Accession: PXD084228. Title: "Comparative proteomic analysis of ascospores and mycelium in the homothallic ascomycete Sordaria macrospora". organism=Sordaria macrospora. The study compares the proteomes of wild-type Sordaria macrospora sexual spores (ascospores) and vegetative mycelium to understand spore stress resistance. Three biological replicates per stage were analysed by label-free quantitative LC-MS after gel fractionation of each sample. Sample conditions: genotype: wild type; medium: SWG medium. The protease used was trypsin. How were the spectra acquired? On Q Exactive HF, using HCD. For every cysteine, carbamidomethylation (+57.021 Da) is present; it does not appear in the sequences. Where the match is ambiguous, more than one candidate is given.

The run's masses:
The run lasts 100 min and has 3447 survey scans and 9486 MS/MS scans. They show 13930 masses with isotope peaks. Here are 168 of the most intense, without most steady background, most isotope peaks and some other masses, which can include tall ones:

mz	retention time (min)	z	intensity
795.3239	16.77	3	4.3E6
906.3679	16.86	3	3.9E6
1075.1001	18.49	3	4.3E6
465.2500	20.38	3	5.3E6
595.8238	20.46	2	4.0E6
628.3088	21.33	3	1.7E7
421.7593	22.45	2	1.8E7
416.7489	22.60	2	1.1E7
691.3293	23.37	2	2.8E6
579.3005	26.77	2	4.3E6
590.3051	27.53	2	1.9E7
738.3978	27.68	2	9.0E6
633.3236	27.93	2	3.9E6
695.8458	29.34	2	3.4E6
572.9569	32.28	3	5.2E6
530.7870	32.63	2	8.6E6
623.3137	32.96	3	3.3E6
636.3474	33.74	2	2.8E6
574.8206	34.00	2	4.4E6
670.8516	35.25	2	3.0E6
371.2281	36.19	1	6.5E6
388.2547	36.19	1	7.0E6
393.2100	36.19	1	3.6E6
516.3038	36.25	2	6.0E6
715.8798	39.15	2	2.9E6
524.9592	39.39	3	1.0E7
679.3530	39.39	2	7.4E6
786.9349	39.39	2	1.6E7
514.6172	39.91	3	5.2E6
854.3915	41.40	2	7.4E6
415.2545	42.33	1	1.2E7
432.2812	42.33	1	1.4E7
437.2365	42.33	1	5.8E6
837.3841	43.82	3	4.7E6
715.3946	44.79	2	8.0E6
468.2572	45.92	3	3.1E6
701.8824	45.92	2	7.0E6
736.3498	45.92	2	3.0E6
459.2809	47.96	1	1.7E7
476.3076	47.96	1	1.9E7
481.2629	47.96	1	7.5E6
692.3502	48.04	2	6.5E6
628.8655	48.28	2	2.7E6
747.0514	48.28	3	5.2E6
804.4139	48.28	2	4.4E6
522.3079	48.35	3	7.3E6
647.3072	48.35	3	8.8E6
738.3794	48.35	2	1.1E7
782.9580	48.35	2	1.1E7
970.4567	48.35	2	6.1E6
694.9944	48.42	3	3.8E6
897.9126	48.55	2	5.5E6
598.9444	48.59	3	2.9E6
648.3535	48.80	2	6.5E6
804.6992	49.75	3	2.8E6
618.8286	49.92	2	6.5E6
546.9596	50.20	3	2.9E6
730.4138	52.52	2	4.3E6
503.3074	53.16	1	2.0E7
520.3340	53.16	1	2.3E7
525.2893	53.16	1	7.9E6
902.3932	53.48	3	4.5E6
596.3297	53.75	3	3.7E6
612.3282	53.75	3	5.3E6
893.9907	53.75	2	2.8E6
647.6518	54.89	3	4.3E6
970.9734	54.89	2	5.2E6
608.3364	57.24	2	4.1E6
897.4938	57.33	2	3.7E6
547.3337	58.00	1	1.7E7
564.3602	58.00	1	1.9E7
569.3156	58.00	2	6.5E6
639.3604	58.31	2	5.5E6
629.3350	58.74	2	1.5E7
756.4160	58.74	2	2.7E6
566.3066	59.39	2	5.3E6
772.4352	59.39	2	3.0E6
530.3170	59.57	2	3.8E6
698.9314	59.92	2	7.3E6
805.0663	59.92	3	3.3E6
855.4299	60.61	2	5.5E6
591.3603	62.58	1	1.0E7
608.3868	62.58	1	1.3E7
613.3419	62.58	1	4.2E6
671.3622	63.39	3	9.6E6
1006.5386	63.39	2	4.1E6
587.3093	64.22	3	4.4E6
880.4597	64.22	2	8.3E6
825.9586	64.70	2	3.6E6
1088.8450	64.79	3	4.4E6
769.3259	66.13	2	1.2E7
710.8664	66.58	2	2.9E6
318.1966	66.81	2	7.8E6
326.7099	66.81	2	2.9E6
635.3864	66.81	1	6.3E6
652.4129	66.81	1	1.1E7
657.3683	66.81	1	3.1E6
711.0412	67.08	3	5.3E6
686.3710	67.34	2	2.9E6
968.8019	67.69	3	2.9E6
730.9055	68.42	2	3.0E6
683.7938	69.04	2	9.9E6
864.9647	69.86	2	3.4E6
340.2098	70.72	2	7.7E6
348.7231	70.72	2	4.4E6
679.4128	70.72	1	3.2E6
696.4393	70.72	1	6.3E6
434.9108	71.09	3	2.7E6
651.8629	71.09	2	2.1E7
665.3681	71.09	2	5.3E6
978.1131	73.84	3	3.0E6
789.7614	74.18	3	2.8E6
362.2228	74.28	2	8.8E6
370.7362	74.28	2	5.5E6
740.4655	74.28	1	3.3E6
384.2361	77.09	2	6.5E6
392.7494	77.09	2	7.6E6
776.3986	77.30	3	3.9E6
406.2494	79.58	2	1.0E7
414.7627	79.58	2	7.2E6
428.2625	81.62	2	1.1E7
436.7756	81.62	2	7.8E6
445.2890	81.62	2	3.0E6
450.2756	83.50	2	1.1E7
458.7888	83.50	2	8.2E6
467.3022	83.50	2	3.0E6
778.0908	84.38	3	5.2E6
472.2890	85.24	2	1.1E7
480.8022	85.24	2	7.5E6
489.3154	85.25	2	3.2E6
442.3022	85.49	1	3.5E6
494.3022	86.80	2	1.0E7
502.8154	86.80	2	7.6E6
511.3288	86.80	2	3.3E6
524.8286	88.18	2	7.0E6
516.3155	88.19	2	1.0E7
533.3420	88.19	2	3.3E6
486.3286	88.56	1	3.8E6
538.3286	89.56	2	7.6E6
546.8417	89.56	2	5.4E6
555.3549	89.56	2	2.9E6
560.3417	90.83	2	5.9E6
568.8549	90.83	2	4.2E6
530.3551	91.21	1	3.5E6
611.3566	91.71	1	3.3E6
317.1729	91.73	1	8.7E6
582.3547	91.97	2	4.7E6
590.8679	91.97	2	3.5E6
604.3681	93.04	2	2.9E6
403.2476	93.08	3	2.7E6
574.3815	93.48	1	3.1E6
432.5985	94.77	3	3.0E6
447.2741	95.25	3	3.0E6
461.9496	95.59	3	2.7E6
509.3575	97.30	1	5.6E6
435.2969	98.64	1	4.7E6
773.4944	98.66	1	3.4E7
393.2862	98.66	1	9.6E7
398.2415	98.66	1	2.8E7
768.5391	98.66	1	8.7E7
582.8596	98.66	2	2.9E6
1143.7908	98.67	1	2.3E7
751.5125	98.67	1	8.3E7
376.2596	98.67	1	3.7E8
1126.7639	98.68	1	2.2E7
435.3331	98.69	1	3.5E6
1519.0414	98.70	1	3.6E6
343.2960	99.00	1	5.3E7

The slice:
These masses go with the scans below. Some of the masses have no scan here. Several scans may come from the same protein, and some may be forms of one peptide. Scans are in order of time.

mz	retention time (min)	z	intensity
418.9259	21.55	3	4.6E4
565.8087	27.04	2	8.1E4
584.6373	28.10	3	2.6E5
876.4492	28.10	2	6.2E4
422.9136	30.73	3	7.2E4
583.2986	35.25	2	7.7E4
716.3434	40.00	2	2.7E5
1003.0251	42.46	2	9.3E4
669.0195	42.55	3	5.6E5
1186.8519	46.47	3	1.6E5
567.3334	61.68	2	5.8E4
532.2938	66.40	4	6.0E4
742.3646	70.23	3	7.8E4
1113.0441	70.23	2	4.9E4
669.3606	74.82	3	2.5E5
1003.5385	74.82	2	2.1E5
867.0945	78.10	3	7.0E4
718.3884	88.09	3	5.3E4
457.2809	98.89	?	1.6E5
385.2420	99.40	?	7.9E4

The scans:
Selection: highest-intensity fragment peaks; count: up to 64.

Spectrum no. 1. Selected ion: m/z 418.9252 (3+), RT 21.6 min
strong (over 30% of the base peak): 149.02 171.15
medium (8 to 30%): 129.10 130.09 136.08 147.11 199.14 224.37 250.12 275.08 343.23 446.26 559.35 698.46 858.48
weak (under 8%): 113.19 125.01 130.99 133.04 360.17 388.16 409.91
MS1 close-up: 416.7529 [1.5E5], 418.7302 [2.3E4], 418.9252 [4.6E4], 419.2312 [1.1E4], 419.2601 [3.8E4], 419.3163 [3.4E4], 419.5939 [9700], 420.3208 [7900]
Fragment matches: 129.10 is y1-H2O, 130.09 is y1-NH3, 133.04 is imm. C(cam), 147.11 is y1, 171.15 is a2, 199.14 is b2, 275.08 is int(CN), 343.23 is y3, 388.16 is int(CNL), 698.46 is y6, 858.48 is y7
Candidate peptides:
#1 VVVVCNLKPVK (prob. 99%)
Source protein: tRNA-binding domain-containing protein (SMACR_01042, A0A8S8ZTN3)

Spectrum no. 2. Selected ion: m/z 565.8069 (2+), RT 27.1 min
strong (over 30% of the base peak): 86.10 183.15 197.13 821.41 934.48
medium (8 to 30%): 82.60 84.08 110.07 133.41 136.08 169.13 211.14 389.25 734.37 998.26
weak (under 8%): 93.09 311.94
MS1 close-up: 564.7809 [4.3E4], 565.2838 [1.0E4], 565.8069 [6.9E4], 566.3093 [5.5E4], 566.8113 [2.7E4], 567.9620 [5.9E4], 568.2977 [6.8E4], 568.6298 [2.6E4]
Fragment matches: 86.10 is imm. L/I, 169.13 is a2, 183.15 is int(PI-CO), 197.13 is b2, 211.14 is int(PI), 389.25 is y3, 734.37 is y6, 821.41 is y7, 934.48 is y8
Candidate peptides:
#1 VPISTEDLTR (prob. 90%)
Source protein: Mitochondrial-processing peptidase subunit alpha (SMACR_00087, A0A8S8ZDQ6)

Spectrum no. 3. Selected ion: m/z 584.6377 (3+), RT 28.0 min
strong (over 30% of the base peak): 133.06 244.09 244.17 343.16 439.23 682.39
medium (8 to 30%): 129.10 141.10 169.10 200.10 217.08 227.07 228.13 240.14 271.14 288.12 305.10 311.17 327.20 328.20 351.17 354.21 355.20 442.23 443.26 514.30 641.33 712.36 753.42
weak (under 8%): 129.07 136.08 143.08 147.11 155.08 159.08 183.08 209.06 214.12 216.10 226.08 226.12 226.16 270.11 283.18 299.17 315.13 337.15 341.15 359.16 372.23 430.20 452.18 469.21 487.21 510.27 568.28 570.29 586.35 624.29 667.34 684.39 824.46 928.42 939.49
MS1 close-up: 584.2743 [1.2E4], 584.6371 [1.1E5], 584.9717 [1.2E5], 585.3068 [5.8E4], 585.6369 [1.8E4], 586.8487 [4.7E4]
Fragment matches: 129.10 is y1-H2O, 141.10 is int(AP-CO), 143.08 is int(AA), 147.11 is y1, 169.10 is int(AP), 200.10 is int(QA), 214.12 is int(AAA), 216.10 is a2, 217.08 is int(TD), 226.08 is b2-H2O, 226.12 is int(QP), 226.16 is y2-H2O, 227.07 is b2-NH3, 228.13 is int(QV), 240.14 is int(AAP), 244.09 is b2, 244.17 is y2, 270.11 is int(ATD-H2O), 271.14 is int(QAA), 288.12 is int(ATD), 299.17 is int(VQA), 311.17 is int(AAPA), 327.20 is int(QVV), 343.16 is b3, 354.21 is y3-H2O, 355.20 is y3-NH3, 359.16 is int(AATD), 372.23 is y3, 439.23 is int(PAAAQ), 442.23 is b4, 443.26 is y4, 514.30 is y5, 570.29 is b5, 624.29 is b6-NH3, 641.33 is b6, 682.39 is y7, 712.36 is b7, 753.42 is y8, 824.46 is y9, 939.49 is y10
Candidate peptides:
#1 DQVVQAATDAAPAAAQPK (prob. 99%)
Source protein: tRNA-binding domain-containing protein (SMACR_01042, A0A8S8ZTN3)

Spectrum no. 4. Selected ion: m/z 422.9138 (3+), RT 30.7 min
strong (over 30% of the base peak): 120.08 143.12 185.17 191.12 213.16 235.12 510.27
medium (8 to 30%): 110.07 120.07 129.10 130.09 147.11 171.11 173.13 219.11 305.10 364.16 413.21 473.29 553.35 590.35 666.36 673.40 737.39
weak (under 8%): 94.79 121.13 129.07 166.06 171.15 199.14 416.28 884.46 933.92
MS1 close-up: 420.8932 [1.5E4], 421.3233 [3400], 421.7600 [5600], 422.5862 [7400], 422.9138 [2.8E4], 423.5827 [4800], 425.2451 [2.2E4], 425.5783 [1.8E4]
Fragment matches: 110.07 is imm. H, 120.08 is imm. F, 129.07 is int(AG), 129.10 is y1-H2O, 130.09 is y1-NH3, 143.12 is int(VA-CO), 147.11 is y1, 171.11 is int(VA), 171.15 is int(VV-CO), 185.17 is a2, 191.12 is int(AF-CO), 199.14 is int(VV), 213.16 is b2, 219.11 is int(AF), 235.12 is int(PH), 364.16 is int(PHE), 413.21 is y3, 510.27 is y4, 666.36 is y6, 737.39 is y7, 884.46 is y8
Candidate peptides:
#1 LVVAFAGVPHEK (prob. 99%)
Source protein: Mitochondrial-processing peptidase subunit alpha (SMACR_00087, A0A8S8ZDQ6)

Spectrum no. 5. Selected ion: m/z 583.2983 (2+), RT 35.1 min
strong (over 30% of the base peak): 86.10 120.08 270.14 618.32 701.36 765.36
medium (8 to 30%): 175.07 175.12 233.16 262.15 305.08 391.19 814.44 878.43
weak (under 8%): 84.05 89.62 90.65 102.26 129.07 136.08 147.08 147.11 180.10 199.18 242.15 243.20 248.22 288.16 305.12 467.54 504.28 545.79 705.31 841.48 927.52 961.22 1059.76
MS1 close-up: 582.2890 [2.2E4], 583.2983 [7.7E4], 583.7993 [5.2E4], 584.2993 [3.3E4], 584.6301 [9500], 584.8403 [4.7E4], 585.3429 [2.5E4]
Fragment matches: 84.05 is imm. E-H2O, 86.10 is imm. L/I, 147.08 is a2, 175.07 is b2, 175.12 is y1, 262.15 is y2, 270.14 is b3-H2O, 288.16 is b3, 391.19 is y3, 504.28 is y4, 618.32 is y5, 701.36 is y6-CH4SO, 765.36 is y6, 814.44 is y7-CH4SO, 878.43 is y7, 927.52 is y8-CH4SO
Candidate peptides:
#1 SSLLM[Oxidation]NLESR (prob. 99%)
Source protein: Mitochondrial-processing peptidase subunit alpha (SMACR_00087, A0A8S8ZDQ6)

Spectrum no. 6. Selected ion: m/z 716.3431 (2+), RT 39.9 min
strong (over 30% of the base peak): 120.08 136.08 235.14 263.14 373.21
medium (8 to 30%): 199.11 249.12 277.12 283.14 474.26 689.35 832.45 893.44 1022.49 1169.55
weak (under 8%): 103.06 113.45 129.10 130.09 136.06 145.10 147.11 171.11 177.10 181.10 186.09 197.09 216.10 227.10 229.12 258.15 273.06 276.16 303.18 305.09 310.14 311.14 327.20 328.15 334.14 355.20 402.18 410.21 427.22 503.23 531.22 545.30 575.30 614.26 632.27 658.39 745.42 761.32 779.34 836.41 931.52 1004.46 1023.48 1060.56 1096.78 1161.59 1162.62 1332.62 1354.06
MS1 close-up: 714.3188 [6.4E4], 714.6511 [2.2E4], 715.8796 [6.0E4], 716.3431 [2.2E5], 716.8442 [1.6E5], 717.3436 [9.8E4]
Fragment matches: 120.08 is imm. F, 129.10 is y1-H2O, 130.09 is y1-NH3, 136.08 is imm. Y, 147.11 is y1, 171.11 is int(TP-CO), 181.10 is int(TP-H2O), 199.11 is int(TP), 216.10 is int(NT), 227.10 is int(PE), 235.14 is a2, 249.12 is int(FE-CO), 258.15 is y2-H2O, 263.14 is b2, 276.16 is y2, 277.12 is int(FE), 283.14 is int(YF-CO), 310.14 is int(TPE-H2O), 311.14 is int(YF), 328.15 is int(TPE), 334.14 is int(FEG), 355.20 is y3-H2O, 373.21 is y3, 410.21 is b3, 474.26 is y4, 503.23 is y9-NH3++, 575.30 is y5, 689.35 is y6, 836.41 is y7, 893.44 is y8, 1004.46 is y9-H2O, 1022.49 is y9, 1169.55 is y10, 1332.62 is y11
Candidate peptides:
#1 VYFEGFNTTPEK (prob. 99%)
Source protein: tRNA-binding domain-containing protein (SMACR_01042, A0A8S8ZTN3)
Probable second peptide in the scan: ATPTEVSSILEQR [z=2] - 303.18 is y2, 545.30 is y4, 658.39 is y5, 745.42 is y6, 832.45 is y7, 931.52 is y8, 1060.56 is y9

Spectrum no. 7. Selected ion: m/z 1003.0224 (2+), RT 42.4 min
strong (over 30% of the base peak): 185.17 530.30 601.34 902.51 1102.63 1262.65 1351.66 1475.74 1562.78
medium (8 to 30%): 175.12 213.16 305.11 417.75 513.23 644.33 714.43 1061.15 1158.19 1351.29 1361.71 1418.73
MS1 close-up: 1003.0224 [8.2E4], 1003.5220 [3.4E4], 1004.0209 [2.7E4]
Fragment matches: 175.12 is y1, 185.17 is a2, 213.16 is b2, 530.30 is y5, 601.34 is y6, 644.33 is b7, 714.43 is y7, 902.51 is y9, 1102.63 is y11, 1262.65 is y12, 1361.71 is y13, 1418.73 is y14, 1475.74 is b15, 1562.78 is y16
Candidate peptides:
#1 LVTESGGVCTVSTLAGAQVR (prob. 99%)
Source protein: tRNA-binding domain-containing protein (SMACR_01042, A0A8S8ZTN3)

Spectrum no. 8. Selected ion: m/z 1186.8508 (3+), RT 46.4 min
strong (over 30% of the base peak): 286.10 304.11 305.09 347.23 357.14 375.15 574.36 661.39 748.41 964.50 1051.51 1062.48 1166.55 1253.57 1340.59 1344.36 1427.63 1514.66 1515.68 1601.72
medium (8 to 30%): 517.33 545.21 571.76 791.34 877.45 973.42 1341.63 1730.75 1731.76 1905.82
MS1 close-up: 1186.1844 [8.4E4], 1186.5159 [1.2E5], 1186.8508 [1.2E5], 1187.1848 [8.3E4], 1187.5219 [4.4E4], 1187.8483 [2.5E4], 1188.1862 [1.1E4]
Fragment matches: 304.11 is int(SES), 347.23 is y3, 357.14 is b4-H2O, 375.15 is b4, 517.33 is y5, 545.21 is b6-H2O, 574.36 is y6, 661.39 is y7, 748.41 is y8, 791.34 is b8, 877.45 is y9, 964.50 is y10, 1051.51 is y11, 1062.48 is b11, 1166.55 is y12, 1253.57 is y13, 1340.59 is y14, 1427.63 is y15, 1514.66 is y16, 1601.72 is y17, 1730.75 is y18, 1731.76 is y18 iso1
Candidate peptides:
#1 TGSETSLDSLASESSEASSESSSSSDSSESSGGLLSK with an M+2 precursor (prob. 90%)
Source protein: Mitochondrial-processing peptidase subunit alpha (SMACR_00087, A0A8S8ZDQ6)

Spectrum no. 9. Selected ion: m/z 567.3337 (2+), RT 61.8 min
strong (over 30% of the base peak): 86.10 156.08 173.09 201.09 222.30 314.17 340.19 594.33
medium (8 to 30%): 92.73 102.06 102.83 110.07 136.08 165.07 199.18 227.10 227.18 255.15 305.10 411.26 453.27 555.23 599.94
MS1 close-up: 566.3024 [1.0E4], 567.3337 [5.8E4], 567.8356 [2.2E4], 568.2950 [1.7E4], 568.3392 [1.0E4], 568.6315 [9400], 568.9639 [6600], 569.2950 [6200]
Fragment matches: 86.10 is imm. L/I, 102.06 is imm. E, 110.07 is imm. H, 156.08 is y1, 173.09 is a2, 199.18 is int(LI-CO), 201.09 is b2, 227.10 is int(PE), 227.18 is int(LI), 255.15 is y2, 314.17 is b3, 340.19 is int(LPE), 453.27 is int(ILPE), 594.33 is y5
Candidate peptides:
#1 AELILPELVH (prob. 99%)
Source protein: Mitochondrial-processing peptidase subunit alpha (SMACR_00087, A0A8S8ZDQ6)

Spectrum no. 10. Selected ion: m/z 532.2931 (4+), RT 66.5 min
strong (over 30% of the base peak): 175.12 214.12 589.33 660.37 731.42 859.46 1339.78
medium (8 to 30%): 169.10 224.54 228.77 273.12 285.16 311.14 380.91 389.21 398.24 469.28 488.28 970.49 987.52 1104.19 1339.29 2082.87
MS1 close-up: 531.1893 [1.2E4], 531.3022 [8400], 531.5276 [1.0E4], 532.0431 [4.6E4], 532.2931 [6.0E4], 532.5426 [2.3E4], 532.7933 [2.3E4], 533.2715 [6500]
Fragment matches: 175.12 is y1, 214.12 is b3, 273.12 is y2-NH3, 285.16 is int(VQG), 389.21 is y3, 398.24 is b5, 469.28 is b6, 488.28 is y4, 589.33 is y5, 660.37 is y6, 731.42 is y7, 859.46 is y9, 970.49 is y10-NH3, 987.52 is y10
Candidate peptides:
#1 AAALAAAQSAAAAVQGAAATVVDR with an M+1 precursor (prob. 90%)
Source protein: tRNA-binding domain-containing protein (SMACR_01042, A0A8S8ZTN3)

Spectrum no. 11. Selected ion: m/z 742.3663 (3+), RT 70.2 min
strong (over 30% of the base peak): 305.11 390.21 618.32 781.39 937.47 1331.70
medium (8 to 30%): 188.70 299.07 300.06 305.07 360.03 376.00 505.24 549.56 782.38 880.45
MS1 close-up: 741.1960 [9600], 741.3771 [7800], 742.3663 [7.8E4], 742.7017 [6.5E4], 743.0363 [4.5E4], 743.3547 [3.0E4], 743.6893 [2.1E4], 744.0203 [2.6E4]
Fragment matches: 390.21 is y4, 505.24 is y5, 618.32 is y6, 781.39 is y7, 880.45 is y8, 937.47 is y9
Candidate peptides:
#1 VASEDLPDAFSGVGVYIDAGSR (prob. 90%)
Source protein: Mitochondrial-processing peptidase subunit alpha (SMACR_00087, A0A8S8ZDQ6)

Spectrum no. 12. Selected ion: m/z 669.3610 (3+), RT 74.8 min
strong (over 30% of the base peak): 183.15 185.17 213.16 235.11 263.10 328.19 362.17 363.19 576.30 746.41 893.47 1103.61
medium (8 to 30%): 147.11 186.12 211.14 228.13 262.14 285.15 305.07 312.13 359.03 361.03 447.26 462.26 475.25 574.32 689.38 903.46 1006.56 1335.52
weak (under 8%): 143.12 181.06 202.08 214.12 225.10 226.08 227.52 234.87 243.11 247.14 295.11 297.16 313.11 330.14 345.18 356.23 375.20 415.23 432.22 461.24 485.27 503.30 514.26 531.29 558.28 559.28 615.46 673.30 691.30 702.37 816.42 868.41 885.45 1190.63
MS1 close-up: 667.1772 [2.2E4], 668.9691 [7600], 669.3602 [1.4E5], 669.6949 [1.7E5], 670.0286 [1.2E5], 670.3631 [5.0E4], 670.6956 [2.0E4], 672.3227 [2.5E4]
Fragment matches: 147.11 is y1, 183.15 is int(PL-CO), 185.17 is a2, 186.12 is int(NV-CO), 202.08 is int(NS), 211.14 is int(PL), 213.16 is b2, 214.12 is int(NV), 228.13 is int(VQ), 235.11 is int(DF-CO), 247.14 is int(FV), 262.14 is y2, 263.10 is int(DF), 285.15 is int(GLN), 312.13 is int(QNS-H2O), 328.19 is b3, 330.14 is int(QNS), 345.18 is y3-H2O, 362.17 is int(VDF), 363.19 is y3, 375.20 is int(FVQ), 415.23 is int(PLFG), 432.22 is int(FGLN), 447.26 is a4, 461.24 is int(VDFV), 462.26 is y4, 475.25 is b4, 558.28 is y5-H2O, 559.28 is y5-NH3, 574.32 is b5, 576.30 is y5, 689.38 is y6, 702.37 is b6, 746.41 is y7, 816.42 is b7, 885.45 is b8-H2O, 893.47 is y8, 903.46 is b8, 1006.56 is y9, 1103.61 is y10, 1190.63 is y11
Candidate peptides:
#1 LVDFVQNSPLFGLNVTDK (prob. 99%)
Source protein: tRNA-binding domain-containing protein (SMACR_01042, A0A8S8ZTN3)

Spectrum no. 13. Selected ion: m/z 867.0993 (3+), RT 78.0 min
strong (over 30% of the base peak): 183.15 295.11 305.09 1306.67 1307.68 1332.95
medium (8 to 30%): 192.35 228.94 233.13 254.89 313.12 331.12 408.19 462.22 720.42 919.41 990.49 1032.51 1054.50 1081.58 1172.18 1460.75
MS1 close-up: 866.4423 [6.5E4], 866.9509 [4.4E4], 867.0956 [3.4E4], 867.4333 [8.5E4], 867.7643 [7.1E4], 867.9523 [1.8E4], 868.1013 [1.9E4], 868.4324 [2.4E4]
Fragment matches: nothing assigned
Candidate peptides: no confident match

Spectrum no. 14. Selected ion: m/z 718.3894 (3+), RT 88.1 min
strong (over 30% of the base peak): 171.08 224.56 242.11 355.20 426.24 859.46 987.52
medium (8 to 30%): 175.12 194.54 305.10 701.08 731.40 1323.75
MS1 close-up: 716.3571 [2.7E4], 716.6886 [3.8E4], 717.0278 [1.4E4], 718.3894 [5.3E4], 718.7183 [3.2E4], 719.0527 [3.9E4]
Fragment matches: 171.08 is b2, 175.12 is y1, 242.11 is b3, 355.20 is b4, 426.24 is b5, 731.40 is y7, 859.46 is y9, 987.52 is y10
Candidate peptides:
#1 [Formyl]-AAALAAAQSAAAAVQGAAATVVDR (prob. 40%)
#2 something else (prob. 60%)
Source protein: tRNA-binding domain-containing protein (SMACR_01042, A0A8S8ZTN3), if the peptide is right

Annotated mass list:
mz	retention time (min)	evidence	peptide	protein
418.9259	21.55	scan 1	VVVVCNLKPVK	tRNA-binding domain-containing protein (A0A8S8ZTN3)
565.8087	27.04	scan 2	VPISTEDLTR	Mitochondrial-processing peptidase subunit alpha (A0A8S8ZDQ6)
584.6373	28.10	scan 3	DQVVQAATDAAPAAAQPK	tRNA-binding domain-containing protein (A0A8S8ZTN3)
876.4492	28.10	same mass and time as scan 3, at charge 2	DQVVQAATDAAPAAAQPK	tRNA-binding domain-containing protein (A0A8S8ZTN3)
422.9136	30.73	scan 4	LVVAFAGVPHEK	Mitochondrial-processing peptidase subunit alpha (A0A8S8ZDQ6)
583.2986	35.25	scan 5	SSLLM[Oxidation]NLESR	Mitochondrial-processing peptidase subunit alpha (A0A8S8ZDQ6)
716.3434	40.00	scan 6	VYFEGFNTTPEK	tRNA-binding domain-containing protein (A0A8S8ZTN3)
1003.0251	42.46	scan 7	LVTESGGVCTVSTLAGAQVR	tRNA-binding domain-containing protein (A0A8S8ZTN3)
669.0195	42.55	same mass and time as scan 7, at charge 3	LVTESGGVCTVSTLAGAQVR	tRNA-binding domain-containing protein (A0A8S8ZTN3)
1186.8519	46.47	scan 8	TGSETSLDSLASESSEASSESSSSSDSSESSGGLLSK with an M+2 precursor	Mitochondrial-processing peptidase subunit alpha (A0A8S8ZDQ6)
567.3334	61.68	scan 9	AELILPELVH	Mitochondrial-processing peptidase subunit alpha (A0A8S8ZDQ6)
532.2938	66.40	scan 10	AAALAAAQSAAAAVQGAAATVVDR with an M+1 precursor	tRNA-binding domain-containing protein (A0A8S8ZTN3)
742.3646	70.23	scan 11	VASEDLPDAFSGVGVYIDAGSR	Mitochondrial-processing peptidase subunit alpha (A0A8S8ZDQ6)
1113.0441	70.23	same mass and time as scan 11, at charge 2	VASEDLPDAFSGVGVYIDAGSR	Mitochondrial-processing peptidase subunit alpha (A0A8S8ZDQ6)
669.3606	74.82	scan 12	LVDFVQNSPLFGLNVTDK	tRNA-binding domain-containing protein (A0A8S8ZTN3)
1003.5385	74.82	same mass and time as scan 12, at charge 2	LVDFVQNSPLFGLNVTDK	tRNA-binding domain-containing protein (A0A8S8ZTN3)
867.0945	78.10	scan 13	not assigned	-
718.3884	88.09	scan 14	[Formyl]-AAALAAAQSAAAAVQGAAATVVDR (only a guess)	tRNA-binding domain-containing protein (A0A8S8ZTN3), if the peptide is right
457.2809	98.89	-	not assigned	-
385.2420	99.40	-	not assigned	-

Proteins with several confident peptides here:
- Scans 1, 3, 6, 7, 10 and 12: 6 peptides of tRNA-binding domain-containing protein (SMACR_01042, A0A8S8ZTN3). These scans cover residues 90-107, 136-159, 176-193, 286-296, 340-351 and 397-416 of its 416 residues. Scan 14 may belong here too.
- Scans 2, 4, 5, 8, 9 and 11: 6 peptides of Mitochondrial-processing peptidase subunit alpha (SMACR_00087, A0A8S8ZDQ6). These scans cover residues 63-84, 183-192, 233-244, 267-303, 321-330 and 476-485 of its 576 residues.